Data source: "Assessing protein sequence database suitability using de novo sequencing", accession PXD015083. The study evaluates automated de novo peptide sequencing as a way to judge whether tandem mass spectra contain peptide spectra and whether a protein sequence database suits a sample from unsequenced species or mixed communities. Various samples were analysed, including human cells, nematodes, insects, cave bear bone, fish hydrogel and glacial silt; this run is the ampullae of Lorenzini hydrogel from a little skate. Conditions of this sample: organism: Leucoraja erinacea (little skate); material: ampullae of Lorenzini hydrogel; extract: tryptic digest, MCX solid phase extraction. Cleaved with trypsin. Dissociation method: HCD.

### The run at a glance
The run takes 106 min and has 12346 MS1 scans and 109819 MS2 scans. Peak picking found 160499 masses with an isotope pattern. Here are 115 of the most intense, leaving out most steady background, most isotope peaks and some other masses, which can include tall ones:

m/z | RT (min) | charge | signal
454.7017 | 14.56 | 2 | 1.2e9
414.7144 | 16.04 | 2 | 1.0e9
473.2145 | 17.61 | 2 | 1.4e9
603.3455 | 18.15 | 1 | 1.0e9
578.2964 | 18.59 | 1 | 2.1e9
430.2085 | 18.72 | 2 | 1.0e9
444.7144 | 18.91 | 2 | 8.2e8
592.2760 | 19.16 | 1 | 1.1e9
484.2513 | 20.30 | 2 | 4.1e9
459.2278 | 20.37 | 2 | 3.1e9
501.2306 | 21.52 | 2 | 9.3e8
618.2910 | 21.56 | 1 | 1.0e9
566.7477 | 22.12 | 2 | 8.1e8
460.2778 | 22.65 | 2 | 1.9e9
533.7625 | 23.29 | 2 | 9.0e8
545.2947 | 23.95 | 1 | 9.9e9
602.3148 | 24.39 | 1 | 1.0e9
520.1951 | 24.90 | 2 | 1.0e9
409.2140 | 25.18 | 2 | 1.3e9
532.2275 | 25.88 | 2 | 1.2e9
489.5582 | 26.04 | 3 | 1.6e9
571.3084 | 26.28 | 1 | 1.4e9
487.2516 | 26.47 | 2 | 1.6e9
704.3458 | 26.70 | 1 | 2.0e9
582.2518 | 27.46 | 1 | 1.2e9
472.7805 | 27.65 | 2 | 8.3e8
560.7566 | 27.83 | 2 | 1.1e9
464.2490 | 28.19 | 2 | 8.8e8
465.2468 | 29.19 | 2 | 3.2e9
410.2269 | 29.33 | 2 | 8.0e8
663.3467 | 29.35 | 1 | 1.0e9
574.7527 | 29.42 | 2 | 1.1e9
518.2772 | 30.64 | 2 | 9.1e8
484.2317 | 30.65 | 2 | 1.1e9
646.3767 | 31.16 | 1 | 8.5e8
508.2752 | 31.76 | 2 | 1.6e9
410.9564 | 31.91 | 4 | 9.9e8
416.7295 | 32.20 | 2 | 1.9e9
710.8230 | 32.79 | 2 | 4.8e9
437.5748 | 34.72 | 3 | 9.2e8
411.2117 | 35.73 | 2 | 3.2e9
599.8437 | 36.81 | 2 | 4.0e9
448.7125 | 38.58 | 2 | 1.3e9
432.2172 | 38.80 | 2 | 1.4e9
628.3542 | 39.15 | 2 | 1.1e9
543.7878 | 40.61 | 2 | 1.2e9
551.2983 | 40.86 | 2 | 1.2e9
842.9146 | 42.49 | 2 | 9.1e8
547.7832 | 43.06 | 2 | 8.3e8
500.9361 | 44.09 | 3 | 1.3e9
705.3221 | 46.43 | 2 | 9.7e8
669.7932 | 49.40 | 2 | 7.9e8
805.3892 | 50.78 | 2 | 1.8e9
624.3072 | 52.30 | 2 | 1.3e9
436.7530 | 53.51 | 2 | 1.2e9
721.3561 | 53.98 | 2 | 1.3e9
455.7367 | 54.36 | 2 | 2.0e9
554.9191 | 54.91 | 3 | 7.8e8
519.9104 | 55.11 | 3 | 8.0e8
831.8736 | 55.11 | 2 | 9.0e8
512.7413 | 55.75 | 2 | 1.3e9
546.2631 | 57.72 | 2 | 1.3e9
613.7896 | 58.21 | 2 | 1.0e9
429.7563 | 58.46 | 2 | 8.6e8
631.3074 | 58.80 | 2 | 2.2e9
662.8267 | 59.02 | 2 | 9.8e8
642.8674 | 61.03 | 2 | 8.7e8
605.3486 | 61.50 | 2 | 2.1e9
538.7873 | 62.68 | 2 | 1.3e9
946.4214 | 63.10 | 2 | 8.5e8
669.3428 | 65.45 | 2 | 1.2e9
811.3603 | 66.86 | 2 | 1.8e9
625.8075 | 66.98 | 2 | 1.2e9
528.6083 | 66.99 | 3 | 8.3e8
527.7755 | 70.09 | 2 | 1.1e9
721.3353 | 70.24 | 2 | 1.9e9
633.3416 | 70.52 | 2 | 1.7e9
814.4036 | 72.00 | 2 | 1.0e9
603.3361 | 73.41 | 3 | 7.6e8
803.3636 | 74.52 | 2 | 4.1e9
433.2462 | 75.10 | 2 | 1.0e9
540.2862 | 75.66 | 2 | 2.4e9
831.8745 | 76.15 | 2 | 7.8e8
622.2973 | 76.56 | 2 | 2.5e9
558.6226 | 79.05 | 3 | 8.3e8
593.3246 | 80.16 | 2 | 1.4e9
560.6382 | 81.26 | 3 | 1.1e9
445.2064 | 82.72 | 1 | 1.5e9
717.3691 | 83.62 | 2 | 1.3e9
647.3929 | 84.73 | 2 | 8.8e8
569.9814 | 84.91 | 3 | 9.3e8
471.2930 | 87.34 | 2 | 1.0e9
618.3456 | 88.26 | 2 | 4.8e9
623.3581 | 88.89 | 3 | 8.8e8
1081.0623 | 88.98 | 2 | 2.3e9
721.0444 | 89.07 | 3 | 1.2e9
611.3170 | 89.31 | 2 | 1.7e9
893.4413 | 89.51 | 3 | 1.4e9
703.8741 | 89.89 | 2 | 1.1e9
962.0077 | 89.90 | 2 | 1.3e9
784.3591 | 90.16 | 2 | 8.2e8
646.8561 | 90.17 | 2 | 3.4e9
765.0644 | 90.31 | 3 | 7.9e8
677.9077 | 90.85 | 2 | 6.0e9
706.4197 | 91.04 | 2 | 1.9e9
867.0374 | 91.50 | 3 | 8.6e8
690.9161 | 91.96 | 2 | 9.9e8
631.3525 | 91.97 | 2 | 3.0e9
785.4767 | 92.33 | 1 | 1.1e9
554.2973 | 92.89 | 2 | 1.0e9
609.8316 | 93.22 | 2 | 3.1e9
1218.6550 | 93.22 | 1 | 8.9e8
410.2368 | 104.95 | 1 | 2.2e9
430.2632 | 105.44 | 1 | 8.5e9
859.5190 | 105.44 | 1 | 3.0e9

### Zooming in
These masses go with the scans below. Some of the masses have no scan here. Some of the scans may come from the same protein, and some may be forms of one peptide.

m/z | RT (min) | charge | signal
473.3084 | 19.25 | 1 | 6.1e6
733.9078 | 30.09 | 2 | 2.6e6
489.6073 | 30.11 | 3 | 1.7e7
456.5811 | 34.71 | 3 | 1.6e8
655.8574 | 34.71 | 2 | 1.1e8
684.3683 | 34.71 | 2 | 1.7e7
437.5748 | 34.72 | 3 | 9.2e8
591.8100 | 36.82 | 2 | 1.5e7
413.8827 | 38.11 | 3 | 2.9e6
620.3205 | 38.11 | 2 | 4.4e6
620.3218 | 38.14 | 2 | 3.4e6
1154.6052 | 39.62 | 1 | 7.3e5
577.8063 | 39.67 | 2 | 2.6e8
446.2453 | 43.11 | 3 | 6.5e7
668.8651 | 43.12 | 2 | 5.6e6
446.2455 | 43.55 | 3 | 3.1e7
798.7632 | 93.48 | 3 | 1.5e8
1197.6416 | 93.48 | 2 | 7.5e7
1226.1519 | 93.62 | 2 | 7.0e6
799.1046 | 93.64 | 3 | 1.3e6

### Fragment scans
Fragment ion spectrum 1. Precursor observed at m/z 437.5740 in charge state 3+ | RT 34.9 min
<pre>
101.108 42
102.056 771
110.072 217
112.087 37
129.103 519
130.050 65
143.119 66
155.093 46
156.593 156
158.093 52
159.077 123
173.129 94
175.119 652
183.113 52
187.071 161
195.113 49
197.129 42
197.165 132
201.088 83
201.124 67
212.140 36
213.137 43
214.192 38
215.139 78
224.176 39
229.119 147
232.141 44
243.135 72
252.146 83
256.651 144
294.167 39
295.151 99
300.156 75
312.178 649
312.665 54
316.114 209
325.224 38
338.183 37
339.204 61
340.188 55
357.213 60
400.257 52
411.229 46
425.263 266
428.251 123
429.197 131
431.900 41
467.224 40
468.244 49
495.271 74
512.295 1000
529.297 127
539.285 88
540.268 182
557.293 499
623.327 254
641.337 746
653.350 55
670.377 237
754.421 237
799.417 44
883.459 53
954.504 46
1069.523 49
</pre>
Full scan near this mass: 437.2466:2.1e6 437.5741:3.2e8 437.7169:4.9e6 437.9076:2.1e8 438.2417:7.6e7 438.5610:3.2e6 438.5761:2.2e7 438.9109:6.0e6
Candidates:
* KLDAEIESIHR [99%]
Matched peaks:
a1	101.11
E immonium	102.06
H immonium	110.07
R-17 immonium	112.09
y2(2+)	156.59
y1-17	158.09
internal DA-28	159.08
internal SI-28	173.13
y1	175.12
internal SI-18	183.11
internal DA	187.07
internal AE	201.09
internal SI	201.12
y3(2+)	213.14
a2	214.19
internal EI-28	215.14
b2-18	224.18
internal LD	229.12
internal EI	243.14
y4(2+)	256.65
y2-18	294.17
y2-17	295.15
internal LDA	300.16
y2	312.18
internal DAE	316.11
internal SIH	338.18
b3-18	339.20
b3-17	340.19
b3	357.21
a4	400.26
b4-17	411.23
y3	425.26
b4	428.25
internal LDAE	429.20
p-17(3+)	431.90
internal ESIH	467.22
y4-17	495.27
y4	512.30
a5	529.30
b5-18	539.29
b5-17	540.27
b5	557.29
y5-18	623.33
y5	641.34
b6-17	653.35
b6	670.38
y6	754.42
b7	799.42
y7	883.46
y8	954.50
y9	1069.52

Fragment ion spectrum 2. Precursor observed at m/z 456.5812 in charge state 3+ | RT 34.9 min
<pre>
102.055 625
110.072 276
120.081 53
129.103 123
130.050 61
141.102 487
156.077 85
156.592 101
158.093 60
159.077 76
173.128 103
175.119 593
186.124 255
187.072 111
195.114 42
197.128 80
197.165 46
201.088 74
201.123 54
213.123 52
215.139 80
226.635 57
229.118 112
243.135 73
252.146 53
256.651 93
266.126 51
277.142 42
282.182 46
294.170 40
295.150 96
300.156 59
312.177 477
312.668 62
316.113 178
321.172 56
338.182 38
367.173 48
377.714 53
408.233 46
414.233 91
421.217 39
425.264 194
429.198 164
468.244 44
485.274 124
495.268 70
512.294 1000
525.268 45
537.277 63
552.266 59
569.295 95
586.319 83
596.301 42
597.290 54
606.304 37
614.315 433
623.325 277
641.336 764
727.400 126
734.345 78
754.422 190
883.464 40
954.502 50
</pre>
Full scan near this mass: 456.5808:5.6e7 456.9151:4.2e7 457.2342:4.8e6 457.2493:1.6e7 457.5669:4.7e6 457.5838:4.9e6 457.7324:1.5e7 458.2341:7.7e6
Relative to scan 1, this peptide measures about 57.02 Da heavier. Recurring here: scan 1's y2(2+), y3, y4, y4(2+), y5, y6, y7 and y8. Moved by the same mass: that scan's b3 to 414.23, b4 to 485.27, b5 to 614.32, b6 to 727.40.
Candidates:
* (+57.02)-KLDAEIESIHR [90%]
Matched peaks:
E immonium	102.06
H immonium	110.07
b2-18(2+)	141.10
y2(2+)	156.59
y1-17	158.09
internal DA-28	159.08
internal SI-28	173.13
y1	175.12
b1	186.12
internal DA	187.07
internal AE	201.09
internal SI	201.12
internal EI-28	215.14
internal LD	229.12
internal EI	243.14
y4(2+)	256.65
b2-17	282.18
y2-18	294.17
y2-17	295.15
internal LDA	300.16
y2	312.18
internal DAE	316.11
y5(2+)	321.17
internal SIH	338.18
y6(2+)	377.71
y3-17	408.23
b3	414.23
y3	425.26
internal LDAE	429.20
b4-17	468.24
b4	485.27
y4-17	495.27
y4	512.29
a5	586.32
b5-18	596.30
b5-17	597.29
b5	614.32
y5-18	623.33
y5	641.34
b6	727.40
y6	754.42
y7	883.46
y8	954.50

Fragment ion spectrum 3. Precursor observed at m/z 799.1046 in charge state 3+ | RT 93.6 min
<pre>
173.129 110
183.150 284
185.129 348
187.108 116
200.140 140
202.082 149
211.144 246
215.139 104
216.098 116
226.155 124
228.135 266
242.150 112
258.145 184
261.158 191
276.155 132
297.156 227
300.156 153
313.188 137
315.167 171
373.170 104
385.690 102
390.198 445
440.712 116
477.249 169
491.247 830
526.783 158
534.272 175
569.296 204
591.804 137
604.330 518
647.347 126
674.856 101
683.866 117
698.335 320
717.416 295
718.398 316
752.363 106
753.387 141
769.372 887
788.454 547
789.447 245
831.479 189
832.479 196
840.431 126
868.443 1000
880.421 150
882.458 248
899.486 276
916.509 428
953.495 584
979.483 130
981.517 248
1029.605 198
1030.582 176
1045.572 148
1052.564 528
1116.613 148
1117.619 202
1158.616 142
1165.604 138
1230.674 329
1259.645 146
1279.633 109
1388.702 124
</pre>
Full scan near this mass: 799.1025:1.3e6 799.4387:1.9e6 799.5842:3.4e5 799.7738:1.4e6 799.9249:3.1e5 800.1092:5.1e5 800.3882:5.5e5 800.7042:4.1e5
Candidates:
* SVPLTNYYQVALDVLALC(+57.02)INK picked at isotope +1 [80%]
* something else [20%]
Matched peaks:
b2	187.11
y2	261.16
y4	534.27
y5	647.35
y6	718.40
y7	831.48
y7 iso1	832.48
y9	1045.57
b10	1165.60

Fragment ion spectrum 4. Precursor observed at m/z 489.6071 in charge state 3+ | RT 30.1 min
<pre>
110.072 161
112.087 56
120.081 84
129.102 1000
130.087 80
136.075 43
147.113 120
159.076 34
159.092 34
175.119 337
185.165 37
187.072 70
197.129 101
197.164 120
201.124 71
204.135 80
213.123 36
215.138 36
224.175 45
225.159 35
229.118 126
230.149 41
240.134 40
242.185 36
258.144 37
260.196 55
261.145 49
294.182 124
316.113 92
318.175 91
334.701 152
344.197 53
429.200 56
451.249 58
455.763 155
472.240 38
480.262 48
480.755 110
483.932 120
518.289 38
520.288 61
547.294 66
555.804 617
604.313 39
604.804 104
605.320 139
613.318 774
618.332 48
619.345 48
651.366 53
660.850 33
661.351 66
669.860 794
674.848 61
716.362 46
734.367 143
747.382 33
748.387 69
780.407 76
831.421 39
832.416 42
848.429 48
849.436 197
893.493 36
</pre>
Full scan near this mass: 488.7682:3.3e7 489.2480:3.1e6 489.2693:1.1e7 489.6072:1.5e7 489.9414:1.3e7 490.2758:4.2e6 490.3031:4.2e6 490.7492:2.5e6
Candidates:
* KLDAEIESIHRR [99%]
Matched peaks:
H immonium	110.07
R-17 immonium	112.09
internal DA-28	159.08
y1	175.12
internal DA	187.07
internal SI	201.12
b2-18	224.18
b2-17	225.16
internal LD	229.12
b2	242.19
internal DAE	316.11
y5(2+)	334.70
internal LDAE	429.20
y3-17	451.25
y7(2+)	455.76
p-17(3+)	483.93
y8(2+)	520.29
y9-17(2+)	547.29
y9(2+)	555.80
y10-18(2+)	604.31
y10-17(2+)	604.80
y10(2+)	613.32
y5-17	651.37
y11-18(2+)	660.85
y11-17(2+)	661.35
y11(2+)	669.86
y6-17	780.41
y7-17	893.49

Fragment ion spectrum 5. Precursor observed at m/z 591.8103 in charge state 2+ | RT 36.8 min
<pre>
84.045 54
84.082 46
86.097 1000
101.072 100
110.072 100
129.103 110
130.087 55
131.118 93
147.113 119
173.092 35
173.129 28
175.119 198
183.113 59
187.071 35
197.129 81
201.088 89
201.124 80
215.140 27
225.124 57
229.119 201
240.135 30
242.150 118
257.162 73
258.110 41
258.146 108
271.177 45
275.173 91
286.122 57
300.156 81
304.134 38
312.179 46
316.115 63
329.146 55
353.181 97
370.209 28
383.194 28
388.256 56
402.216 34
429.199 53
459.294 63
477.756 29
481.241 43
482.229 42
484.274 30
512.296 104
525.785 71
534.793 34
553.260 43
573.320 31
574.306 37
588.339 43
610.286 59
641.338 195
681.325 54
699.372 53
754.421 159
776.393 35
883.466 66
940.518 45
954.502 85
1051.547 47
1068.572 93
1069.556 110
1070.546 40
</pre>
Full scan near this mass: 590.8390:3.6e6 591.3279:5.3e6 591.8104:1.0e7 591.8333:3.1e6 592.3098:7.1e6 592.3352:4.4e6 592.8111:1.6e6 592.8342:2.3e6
Against scan 1, this peptide measures about 128.09 Da lighter. Recurring here: that scan's y1, y2, y4, y5, y6, y7 and y8. Shifted by that mass: scan 1's b3 to 229.12 (b2 here), b4 to 300.16 (b3 here), b5 to 429.20 (b4 here).
Candidates:
* LDAEIESIHR [99%]
Matched peaks:
E-18 immonium	84.05
L/I immonium	86.10
H immonium	110.07
internal AE-28	173.09
y1	175.12
internal DA	187.07
internal AE	201.09
a2	201.12
b2	229.12
b3	300.16
y2	312.18
internal DAE	316.12
b4	429.20
y8(2+)	477.76
y4	512.30
y5	641.34
y6	754.42
y7	883.47
y8	954.50

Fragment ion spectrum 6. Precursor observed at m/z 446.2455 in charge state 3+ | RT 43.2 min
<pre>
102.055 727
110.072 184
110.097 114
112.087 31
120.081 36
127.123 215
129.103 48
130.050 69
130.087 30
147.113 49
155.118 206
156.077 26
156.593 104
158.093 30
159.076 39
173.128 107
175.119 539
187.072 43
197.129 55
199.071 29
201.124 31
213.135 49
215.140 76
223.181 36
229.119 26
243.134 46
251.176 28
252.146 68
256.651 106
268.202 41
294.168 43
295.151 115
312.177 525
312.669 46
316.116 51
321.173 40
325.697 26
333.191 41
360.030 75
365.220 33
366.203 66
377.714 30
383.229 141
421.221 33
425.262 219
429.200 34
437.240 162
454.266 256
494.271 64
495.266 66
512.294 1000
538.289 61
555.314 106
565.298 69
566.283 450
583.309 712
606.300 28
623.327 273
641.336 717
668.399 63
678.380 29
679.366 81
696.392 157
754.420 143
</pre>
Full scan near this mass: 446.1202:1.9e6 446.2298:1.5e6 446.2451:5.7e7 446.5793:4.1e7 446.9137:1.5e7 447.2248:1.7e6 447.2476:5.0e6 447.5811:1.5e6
Compared with scan 1, this peptide measures about 26.01 Da heavier. The peaks in common include that scan's y2, y2(2+), y3, y3(2+), y4, y4(2+), y5 and y6. Shifted by that mass: that scan's b3 to 383.23, b4 to 454.27, b5 to 583.31, b6 to 696.39.
Candidates:
* (+26.02)-KLDAEIESIHR [90%]
Matched peaks:
E immonium	102.06
H immonium	110.07
R-17 immonium	112.09
a1	127.12
b1	155.12
y2(2+)	156.59
y1-17	158.09
internal DA-28	159.08
internal SI-28	173.13
y1	175.12
internal DA	187.07
internal SI	201.12
y3(2+)	213.14
internal EI-28	215.14
internal LD	229.12
internal EI	243.13
b2-17	251.18
y4(2+)	256.65
b2	268.20
y2-18	294.17
y2-17	295.15
y2	312.18
internal DAE	316.12
y5(2+)	321.17
b3-18	365.22
b3-17	366.20
y6(2+)	377.71
b3	383.23
y3	425.26
internal LDAE	429.20
b4-17	437.24
b4	454.27
y4-17	495.27
y4	512.29
a5	555.31
b5-18	565.30
b5-17	566.28
b5	583.31
y5-18	623.33
y5	641.34
a6	668.40
b6-18	678.38
b6-17	679.37
b6	696.39
y6	754.42

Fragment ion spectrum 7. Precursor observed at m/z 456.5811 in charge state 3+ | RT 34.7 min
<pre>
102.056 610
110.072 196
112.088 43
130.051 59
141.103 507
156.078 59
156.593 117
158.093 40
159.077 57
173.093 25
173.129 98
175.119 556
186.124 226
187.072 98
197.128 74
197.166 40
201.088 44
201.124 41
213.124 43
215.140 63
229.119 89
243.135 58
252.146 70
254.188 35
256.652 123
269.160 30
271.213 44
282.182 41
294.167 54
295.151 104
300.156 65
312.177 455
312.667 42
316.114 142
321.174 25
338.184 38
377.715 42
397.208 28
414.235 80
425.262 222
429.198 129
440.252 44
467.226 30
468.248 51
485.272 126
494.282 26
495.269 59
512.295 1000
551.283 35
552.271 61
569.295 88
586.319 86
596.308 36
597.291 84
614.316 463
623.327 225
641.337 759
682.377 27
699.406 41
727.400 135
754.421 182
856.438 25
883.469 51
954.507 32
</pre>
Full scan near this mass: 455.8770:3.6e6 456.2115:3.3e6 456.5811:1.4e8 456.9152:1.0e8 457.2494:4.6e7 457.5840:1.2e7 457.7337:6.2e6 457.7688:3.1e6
The same precursor as scan 2 and at about the same time. The peaks in common include scan 2's y4, y4(2+), y5, y5(2+), y6, y6(2+), y7 and y8.
Candidates:
* (+57.02)-KLDAEIESIHR [90%]
Matched peaks:
E immonium	102.06
H immonium	110.07
R-17 immonium	112.09
b2-18(2+)	141.10
y2(2+)	156.59
y1-17	158.09
internal DA-28	159.08
internal AE-28	173.09
internal SI-28	173.13
y1	175.12
b1	186.12
internal DA	187.07
internal AE	201.09
internal SI	201.12
internal EI-28	215.14
internal LD	229.12
internal EI	243.14
y4(2+)	256.65
a2	271.21
b2-17	282.18
y2-18	294.17
y2-17	295.15
internal LDA	300.16
y2	312.18
internal DAE	316.11
y5(2+)	321.17
internal SIH	338.18
y6(2+)	377.72
b3-17	397.21
b3	414.24
y3	425.26
internal LDAE	429.20
internal ESIH	467.23
b4-17	468.25
b4	485.27
y4-18	494.28
y4-17	495.27
y4	512.30
a5	586.32
b5-18	596.31
b5-17	597.29
b5	614.32
y5-18	623.33
y5	641.34
a6	699.41
b6	727.40
y6	754.42
b7	856.44
y7	883.47
y8	954.51

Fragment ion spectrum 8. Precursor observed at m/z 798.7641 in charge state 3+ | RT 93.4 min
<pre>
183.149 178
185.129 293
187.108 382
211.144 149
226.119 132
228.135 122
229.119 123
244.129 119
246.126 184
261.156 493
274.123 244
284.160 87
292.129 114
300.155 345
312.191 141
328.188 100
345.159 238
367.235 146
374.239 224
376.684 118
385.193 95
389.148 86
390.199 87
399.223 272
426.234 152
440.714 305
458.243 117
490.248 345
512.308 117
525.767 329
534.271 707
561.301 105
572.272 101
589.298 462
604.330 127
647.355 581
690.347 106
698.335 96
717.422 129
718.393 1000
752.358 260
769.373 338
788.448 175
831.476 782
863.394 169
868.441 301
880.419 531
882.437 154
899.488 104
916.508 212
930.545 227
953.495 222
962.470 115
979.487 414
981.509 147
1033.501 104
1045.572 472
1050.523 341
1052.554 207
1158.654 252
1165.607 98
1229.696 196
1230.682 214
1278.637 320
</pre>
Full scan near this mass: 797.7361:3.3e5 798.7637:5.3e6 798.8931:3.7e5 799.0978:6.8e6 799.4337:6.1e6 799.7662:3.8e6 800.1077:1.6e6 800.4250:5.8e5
Candidates:
* SVPLTNYYQVALDVLALC(+57.02)INK [99%]
Matched peaks:
b2	187.11
y2-17	244.13
y2	261.16
b3	284.16
internal ALD	300.16
internal PLT	312.19
internal LDV	328.19
internal ALC(+57.02)	345.16
y3	374.24
internal VALD	399.22
internal PLTN	426.23
internal LALC(+57.02)	458.24
y4	534.27
internal PLTNY	589.30
y5	647.36
y6	718.39
internal PLTNYY	752.36
y7	831.48
y8	930.55
y9	1045.57
y10	1158.65
y11	1229.70

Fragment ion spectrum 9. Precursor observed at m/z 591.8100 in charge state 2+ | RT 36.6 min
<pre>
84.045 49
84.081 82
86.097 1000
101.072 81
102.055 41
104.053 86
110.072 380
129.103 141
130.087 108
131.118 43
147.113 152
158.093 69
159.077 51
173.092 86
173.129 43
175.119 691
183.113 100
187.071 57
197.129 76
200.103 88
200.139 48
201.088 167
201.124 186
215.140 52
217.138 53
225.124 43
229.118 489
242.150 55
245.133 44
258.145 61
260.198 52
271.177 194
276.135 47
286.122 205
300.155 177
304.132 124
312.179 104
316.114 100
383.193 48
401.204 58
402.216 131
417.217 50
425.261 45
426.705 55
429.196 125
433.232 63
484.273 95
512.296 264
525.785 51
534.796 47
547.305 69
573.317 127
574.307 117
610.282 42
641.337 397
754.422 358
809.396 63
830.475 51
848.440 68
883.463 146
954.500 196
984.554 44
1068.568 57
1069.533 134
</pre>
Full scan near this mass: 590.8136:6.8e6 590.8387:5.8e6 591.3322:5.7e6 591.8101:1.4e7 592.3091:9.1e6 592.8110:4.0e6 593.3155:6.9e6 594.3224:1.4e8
The same precursor as scan 5 and at about the same time. The peaks in common include that scan's b4, y1, y2, y4, y5, y6, y7 and y8.
Candidates:
* LDAEIESIHR [99%]
Matched peaks:
E-18 immonium	84.05
L/I immonium	86.10
E immonium	102.06
H immonium	110.07
y1-17	158.09
internal DA-28	159.08
internal AE-28	173.09
y1	175.12
internal DA	187.07
internal AE	201.09
a2	201.12
b2	229.12
b3	300.16
y2	312.18
internal DAE	316.11
a4	401.20
y3	425.26
b4	429.20
y7-18(2+)	433.23
y4	512.30
y5	641.34
y6	754.42
y7	883.46
y8	954.50
y9	1069.53

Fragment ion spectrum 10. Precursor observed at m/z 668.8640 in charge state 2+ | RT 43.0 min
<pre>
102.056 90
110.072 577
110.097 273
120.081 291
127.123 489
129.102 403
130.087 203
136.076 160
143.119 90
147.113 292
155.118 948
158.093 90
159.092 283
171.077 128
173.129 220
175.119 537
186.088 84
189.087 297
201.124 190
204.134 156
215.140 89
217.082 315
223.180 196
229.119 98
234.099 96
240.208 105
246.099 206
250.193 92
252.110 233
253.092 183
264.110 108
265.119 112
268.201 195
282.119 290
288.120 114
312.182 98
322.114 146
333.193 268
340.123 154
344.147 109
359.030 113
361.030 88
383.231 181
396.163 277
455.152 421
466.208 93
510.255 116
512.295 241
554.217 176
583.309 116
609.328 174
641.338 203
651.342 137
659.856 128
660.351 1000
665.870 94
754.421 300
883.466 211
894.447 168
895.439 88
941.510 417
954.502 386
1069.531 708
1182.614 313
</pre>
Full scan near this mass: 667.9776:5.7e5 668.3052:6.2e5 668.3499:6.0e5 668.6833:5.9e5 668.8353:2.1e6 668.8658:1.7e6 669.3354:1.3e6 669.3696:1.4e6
The same neutral mass as scan 6, in a different charge state and at about the same time. Recurring here: scan 6's b2, b3, b5, y1, y2, y4, y5 and y6.
Candidates:
* (+26.02)-KLDAEIESIHR [85%]
* something else [15%]
Matched peaks:
E immonium	102.06
H immonium	110.07
a1	127.12
b1	155.12
y1-17	158.09
internal SI-28	173.13
y1	175.12
internal ES-28	189.09
internal SI	201.12
internal ES	217.08
internal LD	229.12
a2	240.21
b2-18	250.19
b2	268.20
y2	312.18
b3	383.23
y4	512.30
b5	583.31
y5	641.34
p-18(2+)	659.86
p-17(2+)	660.35
y6	754.42
y7	883.47
b8-17	895.44
y8	954.50
y9	1069.53
y10	1182.61

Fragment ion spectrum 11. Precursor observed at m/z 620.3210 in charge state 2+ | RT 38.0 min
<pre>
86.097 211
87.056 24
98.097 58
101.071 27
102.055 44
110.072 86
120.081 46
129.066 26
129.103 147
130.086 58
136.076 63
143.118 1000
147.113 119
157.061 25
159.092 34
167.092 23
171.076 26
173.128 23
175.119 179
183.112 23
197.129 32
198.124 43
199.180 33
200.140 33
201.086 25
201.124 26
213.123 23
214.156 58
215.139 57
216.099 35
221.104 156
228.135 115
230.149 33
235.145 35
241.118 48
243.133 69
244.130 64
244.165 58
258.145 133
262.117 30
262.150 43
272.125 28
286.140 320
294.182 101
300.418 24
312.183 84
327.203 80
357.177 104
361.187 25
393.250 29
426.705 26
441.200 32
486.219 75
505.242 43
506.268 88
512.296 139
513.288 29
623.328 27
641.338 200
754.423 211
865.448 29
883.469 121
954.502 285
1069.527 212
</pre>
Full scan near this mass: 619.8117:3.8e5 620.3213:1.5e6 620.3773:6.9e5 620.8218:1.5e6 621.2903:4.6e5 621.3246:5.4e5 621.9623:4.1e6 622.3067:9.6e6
Compared with scan 5, the neutral mass is about 57.02 Da heavier. Recurring here: that scan's y1, y2, y4, y5, y6, y7 and y8. Moved by the same mass: that scan's b2 to 286.14, b3 to 357.18, b4 to 486.22.
Candidates:
* (+57.02)-LDAEIESIHR [90%]
Matched peaks:
L/I immonium	86.10
E immonium	102.06
H immonium	110.07
a1	143.12
internal SI-28	173.13
y1	175.12
internal SI-18	183.11
internal AE	201.09
internal SI	201.12
internal EI-28	215.14
internal EI	243.13
a2	258.15
b2	286.14
y2	312.18
b3	357.18
b4	486.22
y4	512.30
y5-18	623.33
y5	641.34
y6	754.42
y7-18	865.45
y7	883.47
y8	954.50
y9	1069.53

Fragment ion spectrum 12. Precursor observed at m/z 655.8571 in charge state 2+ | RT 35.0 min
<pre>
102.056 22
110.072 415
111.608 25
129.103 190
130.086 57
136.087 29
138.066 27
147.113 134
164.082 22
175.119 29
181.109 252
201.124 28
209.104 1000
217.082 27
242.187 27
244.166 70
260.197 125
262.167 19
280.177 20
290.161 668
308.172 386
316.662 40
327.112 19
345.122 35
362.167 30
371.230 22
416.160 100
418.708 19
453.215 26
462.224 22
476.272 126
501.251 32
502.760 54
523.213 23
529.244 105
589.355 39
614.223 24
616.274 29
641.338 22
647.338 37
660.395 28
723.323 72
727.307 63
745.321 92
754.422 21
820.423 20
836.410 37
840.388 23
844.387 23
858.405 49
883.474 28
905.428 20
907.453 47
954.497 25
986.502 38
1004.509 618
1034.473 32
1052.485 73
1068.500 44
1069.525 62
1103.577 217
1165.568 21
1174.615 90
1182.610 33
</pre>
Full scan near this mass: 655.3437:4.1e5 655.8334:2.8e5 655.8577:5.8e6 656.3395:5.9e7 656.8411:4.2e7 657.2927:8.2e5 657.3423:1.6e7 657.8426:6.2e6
The same neutral mass as scan 1, in a different charge state and at about the same time. Shared peaks include scan 1's y1, y5, y6, y7, y8 and y9.
Candidates:
* KLDAEIESIHR [90%]
Matched peaks:
E immonium	102.06
H immonium	110.07
y1	175.12
b2	242.19
y5	641.34
p-17(2+)	647.34
y6	754.42
y7	883.47
y8	954.50
y9	1069.53
y10	1182.61
Probable co-eluting peptide: HAVPSC(+57.02)AISEIK (2+), giving y1 147.11, b2 209.10, y2 260.20, b3 308.17, y4 476.27, y5 589.36, y6 660.40, b7 723.32, y7 820.42, b8 836.41, y8 907.45, y9 1004.51, b10 1052.49, y10 1103.58, b11 1165.57, y11 1174.62

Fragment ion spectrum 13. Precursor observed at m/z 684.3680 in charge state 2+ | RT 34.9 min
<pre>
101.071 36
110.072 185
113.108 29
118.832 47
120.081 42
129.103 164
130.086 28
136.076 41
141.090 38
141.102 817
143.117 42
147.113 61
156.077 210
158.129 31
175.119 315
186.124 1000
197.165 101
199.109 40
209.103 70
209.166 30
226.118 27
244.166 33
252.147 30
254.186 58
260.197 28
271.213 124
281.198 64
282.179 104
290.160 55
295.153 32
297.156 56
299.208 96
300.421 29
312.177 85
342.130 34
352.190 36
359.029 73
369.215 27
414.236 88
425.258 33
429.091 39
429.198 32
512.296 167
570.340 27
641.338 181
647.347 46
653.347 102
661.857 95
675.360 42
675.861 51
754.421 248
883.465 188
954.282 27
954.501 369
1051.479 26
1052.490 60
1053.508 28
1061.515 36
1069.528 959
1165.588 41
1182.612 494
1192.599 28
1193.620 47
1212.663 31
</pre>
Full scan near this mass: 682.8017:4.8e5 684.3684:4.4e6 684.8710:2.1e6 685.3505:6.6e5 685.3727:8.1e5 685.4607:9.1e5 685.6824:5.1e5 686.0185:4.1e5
Same neutral mass as scan 7, in a different charge state and at about the same time. The peaks in common include that scan's y1, y2, y3, y4, y5, y6, y7 and y8.
Candidates:
* (+57.02)-KLDAEIESIHR [90%]
Matched peaks:
H immonium	110.07
a1	158.13
y1	175.12
b1	186.12
a2	271.21
b2-18	281.20
b2-17	282.18
y2-17	295.15
b2	299.21
y2	312.18
b3	414.24
y3	425.26
internal LDAE	429.20
y4	512.30
y5	641.34
p-18(2+)	675.36
p-17(2+)	675.86
y6	754.42
y7	883.47
y8	954.50
y9	1069.53
y10-17	1165.59
y10	1182.61
b10	1193.62

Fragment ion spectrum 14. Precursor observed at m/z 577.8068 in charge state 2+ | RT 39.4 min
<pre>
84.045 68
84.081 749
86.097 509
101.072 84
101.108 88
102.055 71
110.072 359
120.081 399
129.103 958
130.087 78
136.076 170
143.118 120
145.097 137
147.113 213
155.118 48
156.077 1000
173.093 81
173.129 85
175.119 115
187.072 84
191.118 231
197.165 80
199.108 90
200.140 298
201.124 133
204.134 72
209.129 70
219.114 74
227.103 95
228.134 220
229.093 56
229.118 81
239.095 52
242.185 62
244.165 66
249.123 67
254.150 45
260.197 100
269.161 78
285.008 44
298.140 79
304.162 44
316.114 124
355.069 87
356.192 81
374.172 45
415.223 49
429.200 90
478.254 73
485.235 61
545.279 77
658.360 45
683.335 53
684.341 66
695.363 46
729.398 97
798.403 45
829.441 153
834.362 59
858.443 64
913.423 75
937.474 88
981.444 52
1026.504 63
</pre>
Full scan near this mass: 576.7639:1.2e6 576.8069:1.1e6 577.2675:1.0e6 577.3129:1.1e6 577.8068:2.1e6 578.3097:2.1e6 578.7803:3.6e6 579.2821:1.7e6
Relative to scan 12, this peptide measures about 156.10 Da lighter. Recurring here: scan 12's b2. Moved by the same mass: that scan's y5 to 485.24 (y4 here), y8 to 798.40 (y7 here), y9 to 913.42 (y8 here), y10 to 1026.50 (y9 here).
Candidates:
* KLDAEIESIH [99%]
Matched peaks:
E-18 immonium	84.05
K-17 immonium	84.08
L/I immonium	86.10
a1	101.11
E immonium	102.06
H immonium	110.07
y1	156.08
b2	242.19
y2	269.16
internal DAE	316.11
y3	356.19
internal LDAE	429.20
y4	485.24
y7	798.40
y8	913.42
y9	1026.50

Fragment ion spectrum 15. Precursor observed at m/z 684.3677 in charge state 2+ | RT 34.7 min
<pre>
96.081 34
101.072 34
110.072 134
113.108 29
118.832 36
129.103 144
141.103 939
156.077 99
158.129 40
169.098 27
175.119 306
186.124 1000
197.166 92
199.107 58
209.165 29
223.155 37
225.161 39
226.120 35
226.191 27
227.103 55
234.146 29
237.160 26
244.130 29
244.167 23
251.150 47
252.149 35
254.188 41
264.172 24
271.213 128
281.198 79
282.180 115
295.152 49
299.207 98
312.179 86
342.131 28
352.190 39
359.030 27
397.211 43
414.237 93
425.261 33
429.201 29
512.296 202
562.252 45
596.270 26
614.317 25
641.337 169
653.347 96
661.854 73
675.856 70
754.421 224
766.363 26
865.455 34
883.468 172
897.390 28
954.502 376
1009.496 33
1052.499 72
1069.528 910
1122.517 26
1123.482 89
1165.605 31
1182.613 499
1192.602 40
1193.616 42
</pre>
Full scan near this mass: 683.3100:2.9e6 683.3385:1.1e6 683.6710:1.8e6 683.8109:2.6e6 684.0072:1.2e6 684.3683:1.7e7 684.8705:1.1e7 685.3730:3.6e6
The same precursor as scan 13 and at about the same time. Recurring here: that scan's y3, y4, y5, y6, y7, y8, y9 and y10.
Candidates:
* (+57.02)-KLDAEIESIHR [90%]
Matched peaks:
H immonium	110.07
a1	158.13
y1	175.12
b1	186.12
internal IH-28	223.16
internal IH	251.15
a2	271.21
b2-18	281.20
b2-17	282.18
y2-17	295.15
b2	299.21
y2	312.18
b3-17	397.21
b3	414.24
y3	425.26
internal LDAE	429.20
y4	512.30
b5	614.32
y5	641.34
p-17(2+)	675.86
y6	754.42
y7-18	865.46
y7	883.47
y8	954.50
y9-17	1052.50
y9	1069.53
y10	1182.61
b10	1193.62

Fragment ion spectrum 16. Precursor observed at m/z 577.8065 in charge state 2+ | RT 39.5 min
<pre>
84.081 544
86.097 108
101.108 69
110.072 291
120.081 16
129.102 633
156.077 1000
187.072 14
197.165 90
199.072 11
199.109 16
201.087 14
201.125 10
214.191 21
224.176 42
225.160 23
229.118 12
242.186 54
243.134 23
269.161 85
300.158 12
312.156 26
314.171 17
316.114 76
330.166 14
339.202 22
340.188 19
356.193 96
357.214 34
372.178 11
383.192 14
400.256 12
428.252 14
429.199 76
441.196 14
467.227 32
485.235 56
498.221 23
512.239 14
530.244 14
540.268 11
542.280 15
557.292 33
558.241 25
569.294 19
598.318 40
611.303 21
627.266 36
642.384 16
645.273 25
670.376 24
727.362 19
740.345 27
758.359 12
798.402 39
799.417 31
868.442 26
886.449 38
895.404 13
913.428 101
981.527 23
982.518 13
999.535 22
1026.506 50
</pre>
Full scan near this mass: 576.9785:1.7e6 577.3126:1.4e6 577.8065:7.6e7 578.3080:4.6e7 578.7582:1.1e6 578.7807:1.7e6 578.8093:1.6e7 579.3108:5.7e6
Same precursor as scan 14 and at about the same time. Shared peaks include that scan's b2, y1, y2, y3, y4, y7, y8 and y9.
Candidates:
* KLDAEIESIH [99%]
Matched peaks:
K-17 immonium	84.08
L/I immonium	86.10
a1	101.11
H immonium	110.07
y1	156.08
internal DA	187.07
internal AE	201.09
internal SI	201.13
a2	214.19
b2-18	224.18
b2-17	225.16
internal LD	229.12
b2	242.19
internal EI	243.13
y2	269.16
internal LDA	300.16
internal IES-18	312.16
internal AEI	314.17
internal DAE	316.11
internal IES	330.17
b3-18	339.20
b3-17	340.19
y3	356.19
b3	357.21
internal EIE	372.18
a4	400.26
b4	428.25
internal LDAE	429.20
y4-18	467.23
y4	485.24
b5-17	540.27
b5	557.29
p-17(2+)	569.29
y5	598.32
a6	642.38
b6	670.38
y6	727.36
y7	798.40
b7	799.42
b8-18	868.44
b8	886.45
y8	913.43
b9-18	981.53
b9-17	982.52
b9	999.54
y9	1026.51

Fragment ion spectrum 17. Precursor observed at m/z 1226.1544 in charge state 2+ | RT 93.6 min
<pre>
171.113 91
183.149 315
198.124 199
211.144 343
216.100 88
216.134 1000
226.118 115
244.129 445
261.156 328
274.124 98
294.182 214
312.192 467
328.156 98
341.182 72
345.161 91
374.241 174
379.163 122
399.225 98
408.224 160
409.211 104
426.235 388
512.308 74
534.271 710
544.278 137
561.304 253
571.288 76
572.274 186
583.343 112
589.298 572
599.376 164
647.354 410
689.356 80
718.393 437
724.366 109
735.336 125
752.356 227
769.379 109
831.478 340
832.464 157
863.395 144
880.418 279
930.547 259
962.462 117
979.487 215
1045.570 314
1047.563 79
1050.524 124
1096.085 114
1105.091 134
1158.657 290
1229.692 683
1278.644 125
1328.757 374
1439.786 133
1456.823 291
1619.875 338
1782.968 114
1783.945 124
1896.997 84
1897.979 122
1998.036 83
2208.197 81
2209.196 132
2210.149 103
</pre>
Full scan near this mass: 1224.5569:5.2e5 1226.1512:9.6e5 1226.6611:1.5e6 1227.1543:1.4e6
Against scan 8, this peptide measures about 57.02 Da heavier. Recurring here: scan 8's y4, y5, y6, y7, y8, y9, y10 and y11. Shifted by that mass: scan 8's b2 to 244.13, b3 to 341.18.
Candidates:
* (+57.02)-SVPLTNYYQVALDVLALC(+57.02)INK [70%]
* something else [30%]
Matched peaks:
internal VA	171.11
internal PL-28	183.15
internal PL	211.14
internal TN	216.10
a2	216.13
b2-18	226.12
b2	244.13
y2	261.16
internal LC(+57.02)	274.12
internal PLT-18	294.18
internal PLT	312.19
b3	341.18
internal ALC(+57.02)	345.16
y3	374.24
internal TNY	379.16
internal VALD	399.23
internal PLTN	426.24
y4	534.27
internal PLTNY	589.30
y5	647.35
y6	718.39
internal PLTNYY	752.36
y7	831.48
y8	930.55
y9	1045.57
y18-17(2+)	1047.56
y19-17(2+)	1096.09
y10	1158.66
y11	1229.69
y12	1328.76
y13-17	1439.79
y13	1456.82
y14	1619.88
y15	1782.97
y16	1897.00
y17	1998.04
y19	2208.20
y19 iso1	2209.20

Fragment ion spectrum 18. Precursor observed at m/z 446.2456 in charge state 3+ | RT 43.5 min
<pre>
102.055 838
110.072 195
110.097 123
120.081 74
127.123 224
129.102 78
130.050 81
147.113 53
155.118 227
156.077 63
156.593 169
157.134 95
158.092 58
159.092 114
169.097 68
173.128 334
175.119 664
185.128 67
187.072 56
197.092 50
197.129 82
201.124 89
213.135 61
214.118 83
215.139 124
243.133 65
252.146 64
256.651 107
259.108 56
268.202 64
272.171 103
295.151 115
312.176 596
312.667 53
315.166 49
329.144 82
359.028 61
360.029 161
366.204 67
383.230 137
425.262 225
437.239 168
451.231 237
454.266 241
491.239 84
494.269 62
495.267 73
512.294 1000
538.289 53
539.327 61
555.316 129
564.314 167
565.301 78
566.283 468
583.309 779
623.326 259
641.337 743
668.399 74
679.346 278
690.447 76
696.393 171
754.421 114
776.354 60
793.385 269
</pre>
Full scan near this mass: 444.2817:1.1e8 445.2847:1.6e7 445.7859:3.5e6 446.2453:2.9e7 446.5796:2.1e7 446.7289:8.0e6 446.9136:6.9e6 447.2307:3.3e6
The same precursor as scan 6 and at about the same time. The peaks in common include scan 6's y2, y2(2+), y3, y3(2+), y4, y4(2+), y5 and y6.
Candidates:
* (+26.02)-KLDAEIESIHR [90%]
Matched peaks:
E immonium	102.06
H immonium	110.07
a1	127.12
b1	155.12
y2(2+)	156.59
y1-17	158.09
internal SI-28	173.13
y1	175.12
internal DA	187.07
internal SI	201.12
y3(2+)	213.14
internal EI-28	215.14
internal EI	243.13
y4(2+)	256.65
b2	268.20
y2-17	295.15
y2	312.18
b3-17	366.20
b3	383.23
y3	425.26
b4-17	437.24
b4	454.27
y4-17	495.27
y4	512.29
a5	555.32
b5-18	565.30
b5-17	566.28
b5	583.31
y5-18	623.33
y5	641.34
a6	668.40
b6	696.39
y6	754.42

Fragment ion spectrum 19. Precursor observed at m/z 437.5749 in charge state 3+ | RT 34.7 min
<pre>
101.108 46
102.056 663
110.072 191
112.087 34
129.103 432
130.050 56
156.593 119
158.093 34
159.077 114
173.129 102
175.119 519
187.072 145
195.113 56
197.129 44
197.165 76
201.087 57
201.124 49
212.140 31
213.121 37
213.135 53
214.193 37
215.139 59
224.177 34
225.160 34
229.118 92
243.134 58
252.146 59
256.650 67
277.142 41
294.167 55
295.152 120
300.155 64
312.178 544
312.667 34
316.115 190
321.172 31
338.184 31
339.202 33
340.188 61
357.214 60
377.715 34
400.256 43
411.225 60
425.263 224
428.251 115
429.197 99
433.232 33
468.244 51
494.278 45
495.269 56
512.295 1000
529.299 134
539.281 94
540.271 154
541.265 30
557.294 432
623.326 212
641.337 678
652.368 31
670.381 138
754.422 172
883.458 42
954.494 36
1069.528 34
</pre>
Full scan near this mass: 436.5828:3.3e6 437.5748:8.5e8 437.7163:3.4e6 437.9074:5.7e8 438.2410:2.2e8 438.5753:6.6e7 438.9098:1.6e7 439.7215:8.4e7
The same precursor as scan 1 and at about the same time. Recurring here: that scan's y3(2+), y4, y4(2+), y5, y6, y7, y8 and y9.
Candidates:
* KLDAEIESIHR [99%]
Matched peaks:
a1	101.11
E immonium	102.06
H immonium	110.07
R-17 immonium	112.09
y2(2+)	156.59
y1-17	158.09
internal DA-28	159.08
internal SI-28	173.13
y1	175.12
internal DA	187.07
internal AE	201.09
internal SI	201.12
y3(2+)	213.14
a2	214.19
internal EI-28	215.14
b2-18	224.18
b2-17	225.16
internal LD	229.12
internal EI	243.13
y4(2+)	256.65
y2-18	294.17
y2-17	295.15
internal LDA	300.16
y2	312.18
internal DAE	316.12
y5(2+)	321.17
internal SIH	338.18
b3-18	339.20
b3-17	340.19
b3	357.21
y6(2+)	377.72
a4	400.26
b4-17	411.23
y3	425.26
b4	428.25
internal LDAE	429.20
y7-18(2+)	433.23
y4-17	495.27
y4	512.30
a5	529.30
b5-18	539.28
b5-17	540.27
b5	557.29
y5-18	623.33
y5	641.34
b6-18	652.37
b6	670.38
y6	754.42
y7	883.46
y8	954.49
y9	1069.53

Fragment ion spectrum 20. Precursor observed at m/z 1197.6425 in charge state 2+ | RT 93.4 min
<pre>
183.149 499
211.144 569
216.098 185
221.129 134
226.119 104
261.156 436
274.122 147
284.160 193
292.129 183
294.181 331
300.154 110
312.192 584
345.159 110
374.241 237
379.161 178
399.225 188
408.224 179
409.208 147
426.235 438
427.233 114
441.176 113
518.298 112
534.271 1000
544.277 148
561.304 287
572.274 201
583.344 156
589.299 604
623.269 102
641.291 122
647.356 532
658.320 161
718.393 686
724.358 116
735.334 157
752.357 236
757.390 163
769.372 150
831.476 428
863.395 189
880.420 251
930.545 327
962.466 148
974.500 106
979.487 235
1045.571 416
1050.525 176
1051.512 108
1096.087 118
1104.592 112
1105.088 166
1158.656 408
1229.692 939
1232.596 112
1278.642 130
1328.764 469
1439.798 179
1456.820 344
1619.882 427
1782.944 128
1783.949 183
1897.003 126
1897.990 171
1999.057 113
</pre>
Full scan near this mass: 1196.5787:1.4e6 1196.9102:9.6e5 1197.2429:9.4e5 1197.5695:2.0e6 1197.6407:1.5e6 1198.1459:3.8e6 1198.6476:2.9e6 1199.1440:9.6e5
The same neutral mass as scan 8, in a different charge state and at about the same time. Shared peaks include that scan's y4, y5, y6, y7, y8, y9, y10 and y11.
Candidates:
* SVPLTNYYQVALDVLALC(+57.02)INK [99%]
Matched peaks:
internal PL-28	183.15
internal PL	211.14
internal TN	216.10
y2	261.16
internal LC(+57.02)	274.12
b3	284.16
internal YQ	292.13
internal PLT-18	294.18
internal ALD	300.15
internal PLT	312.19
internal ALC(+57.02)	345.16
y3	374.24
internal TNY	379.16
internal VALD	399.23
internal PLTN	426.24
internal NYY	441.18
y4	534.27
internal PLTNY	589.30
y5	647.36
y6	718.39
internal PLTNYY	752.36
b7-18	757.39
y7	831.48
y8	930.55
y9	1045.57
y19-17(2+)	1096.09
y19(2+)	1104.59
y19(2+) iso1	1105.09
y10	1158.66
y11	1229.69
y12	1328.76
y13-17	1439.80
y13	1456.82
y14	1619.88
y15	1782.94
y15 iso1	1783.95
y16	1897.00

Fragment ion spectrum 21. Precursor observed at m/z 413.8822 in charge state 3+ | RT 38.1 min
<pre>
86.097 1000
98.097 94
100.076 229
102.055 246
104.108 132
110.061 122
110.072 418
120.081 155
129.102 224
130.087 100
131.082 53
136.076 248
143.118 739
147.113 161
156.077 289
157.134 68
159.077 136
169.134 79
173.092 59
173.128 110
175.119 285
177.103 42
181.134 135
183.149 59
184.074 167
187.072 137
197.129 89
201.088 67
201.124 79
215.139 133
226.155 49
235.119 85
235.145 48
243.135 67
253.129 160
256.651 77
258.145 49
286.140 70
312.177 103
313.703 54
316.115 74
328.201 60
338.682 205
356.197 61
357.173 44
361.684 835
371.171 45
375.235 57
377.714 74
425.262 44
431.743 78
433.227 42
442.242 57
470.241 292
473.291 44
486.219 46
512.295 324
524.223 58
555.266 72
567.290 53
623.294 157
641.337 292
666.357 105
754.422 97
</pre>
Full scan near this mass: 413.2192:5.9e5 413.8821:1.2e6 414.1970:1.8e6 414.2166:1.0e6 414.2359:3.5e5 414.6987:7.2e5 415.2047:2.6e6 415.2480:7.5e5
Same neutral mass as scan 11, in a different charge state and at about the same time. Recurring here: scan 11's b2, b3, b4, y1, y2, y4, y5 and y6.
Candidates:
* (+57.02)-LDAEIESIHR [70%]
* something else [30%]
Matched peaks:
L/I immonium	86.10
E immonium	102.06
H immonium	110.07
a1	143.12
y1	175.12
y4(2+)	256.65
a2	258.15
b2	286.14
y2	312.18
internal DAE	316.12
b3	357.17
y6(2+)	377.71
y3	425.26
y7-18(2+)	433.23
b4	486.22
y4	512.30
y5	641.34
y6	754.42

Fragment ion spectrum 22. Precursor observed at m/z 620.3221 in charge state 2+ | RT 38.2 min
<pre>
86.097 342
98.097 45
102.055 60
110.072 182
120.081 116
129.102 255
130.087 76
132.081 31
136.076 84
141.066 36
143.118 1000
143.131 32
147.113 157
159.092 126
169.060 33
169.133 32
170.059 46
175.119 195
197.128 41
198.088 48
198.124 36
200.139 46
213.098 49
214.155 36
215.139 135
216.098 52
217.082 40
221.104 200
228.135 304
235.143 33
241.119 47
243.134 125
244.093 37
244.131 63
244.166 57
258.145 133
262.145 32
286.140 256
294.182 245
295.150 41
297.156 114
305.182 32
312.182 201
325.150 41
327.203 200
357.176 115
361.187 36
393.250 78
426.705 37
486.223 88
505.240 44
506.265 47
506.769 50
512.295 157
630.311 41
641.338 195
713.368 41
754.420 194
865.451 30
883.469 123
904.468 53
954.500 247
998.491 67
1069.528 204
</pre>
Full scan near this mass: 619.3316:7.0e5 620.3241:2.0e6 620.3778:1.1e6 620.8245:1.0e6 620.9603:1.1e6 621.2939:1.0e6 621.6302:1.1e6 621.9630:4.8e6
Same precursor as scan 11 and at about the same time. Shared peaks include that scan's y1, y2, y4, y5, y6, y7, y8 and y9.
Candidates:
* (+57.02)-LDAEIESIHR [90%]
Matched peaks:
L/I immonium	86.10
E immonium	102.06
H immonium	110.07
a1	143.12
y1	175.12
internal EI-28	215.14
internal ES	217.08
internal EI	243.13
a2	258.15
b2	286.14
y2-17	295.15
y2	312.18
b3	357.18
b4	486.22
y4	512.30
y5	641.34
y6	754.42
y7-18	865.45
y7	883.47
y8	954.50
y9	1069.53

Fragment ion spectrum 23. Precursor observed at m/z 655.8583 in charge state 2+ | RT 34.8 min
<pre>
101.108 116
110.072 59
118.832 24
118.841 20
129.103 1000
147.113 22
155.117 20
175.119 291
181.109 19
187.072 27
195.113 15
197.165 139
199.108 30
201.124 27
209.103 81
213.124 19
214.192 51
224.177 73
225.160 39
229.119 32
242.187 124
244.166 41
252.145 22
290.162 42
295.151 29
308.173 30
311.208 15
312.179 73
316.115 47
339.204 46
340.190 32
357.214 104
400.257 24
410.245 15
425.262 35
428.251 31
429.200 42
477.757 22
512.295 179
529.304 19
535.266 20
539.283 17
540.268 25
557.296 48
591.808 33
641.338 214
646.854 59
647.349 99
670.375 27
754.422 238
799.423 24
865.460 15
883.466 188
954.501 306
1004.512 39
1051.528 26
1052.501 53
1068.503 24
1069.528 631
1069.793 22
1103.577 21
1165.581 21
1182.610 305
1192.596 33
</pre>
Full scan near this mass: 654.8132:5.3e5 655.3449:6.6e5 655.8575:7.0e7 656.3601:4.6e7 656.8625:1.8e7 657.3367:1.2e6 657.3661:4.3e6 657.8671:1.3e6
Same neutral mass as scan 19, in a different charge state and at about the same time. Shared peaks include that scan's y2, y3, y4, y5, y6, y7, y8 and y9.
Candidates:
* KLDAEIESIHR [99%]
Matched peaks:
a1	101.11
H immonium	110.07
y1	175.12
internal DA	187.07
internal SI	201.12
a2	214.19
b2-18	224.18
b2-17	225.16
internal LD	229.12
b2	242.19
y2-17	295.15
y2	312.18
internal DAE	316.12
b3-18	339.20
b3-17	340.19
b3	357.21
a4	400.26
b4-18	410.25
y3	425.26
b4	428.25
internal LDAE	429.20
y8(2+)	477.76
y4	512.30
y9(2+)	535.27
b5-18	539.28
b5-17	540.27
b5	557.30
y10(2+)	591.81
y5	641.34
p-18(2+)	646.85
p-17(2+)	647.35
b6	670.38
y6	754.42
b7	799.42
y7-18	865.46
y7	883.47
y8	954.50
y9-18	1051.53
y9-17	1052.50
y9	1069.53
y10-17	1165.58
y10	1182.61

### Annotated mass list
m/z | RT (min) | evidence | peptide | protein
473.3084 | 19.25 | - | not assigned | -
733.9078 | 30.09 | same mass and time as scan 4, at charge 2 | KLDAEIESIHRR | TCN1
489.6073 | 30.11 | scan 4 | KLDAEIESIHRR | TCN1
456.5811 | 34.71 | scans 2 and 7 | (+57.02)-KLDAEIESIHR | TCN1
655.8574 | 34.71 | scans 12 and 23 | KLDAEIESIHR | TCN1
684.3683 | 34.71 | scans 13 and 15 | (+57.02)-KLDAEIESIHR | TCN1
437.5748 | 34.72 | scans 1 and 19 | KLDAEIESIHR | TCN1
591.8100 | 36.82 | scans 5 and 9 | LDAEIESIHR | TCN1
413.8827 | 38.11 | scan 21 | (+57.02)-LDAEIESIHR (uncertain) | TCN1, if the peptide is right
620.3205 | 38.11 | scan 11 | (+57.02)-LDAEIESIHR | TCN1
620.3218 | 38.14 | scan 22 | (+57.02)-LDAEIESIHR | TCN1
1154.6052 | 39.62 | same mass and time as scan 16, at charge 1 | KLDAEIESIH | TCN1
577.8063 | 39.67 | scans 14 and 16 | KLDAEIESIH | TCN1
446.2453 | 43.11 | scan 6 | (+26.02)-KLDAEIESIHR | TCN1
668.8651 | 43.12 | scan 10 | (+26.02)-KLDAEIESIHR | TCN1
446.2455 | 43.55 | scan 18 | (+26.02)-KLDAEIESIHR | TCN1
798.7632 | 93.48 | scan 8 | SVPLTNYYQVALDVLALC(+57.02)INK | TCN1
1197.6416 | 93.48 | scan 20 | SVPLTNYYQVALDVLALC(+57.02)INK | TCN1
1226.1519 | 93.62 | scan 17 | (+57.02)-SVPLTNYYQVALDVLALC(+57.02)INK (uncertain) | TCN1, if the peptide is right
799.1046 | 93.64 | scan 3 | SVPLTNYYQVALDVLALC(+57.02)INK picked at isotope +1 (uncertain) | TCN1, if the peptide is right

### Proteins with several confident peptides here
- Scans 1, 2, 4, 5, 6, 7, 8, 9, 10, 11, 12, 13, 14, 15, 16, 18, 19, 20, 22 and 23: 5 peptides of Transcobalamin 1 (TCN1, A0A0B4UD87, Leucoraja erinaceus). These scans cover residues 123-155 of its 417 residues. Scans 3, 17 and 21 may belong here too.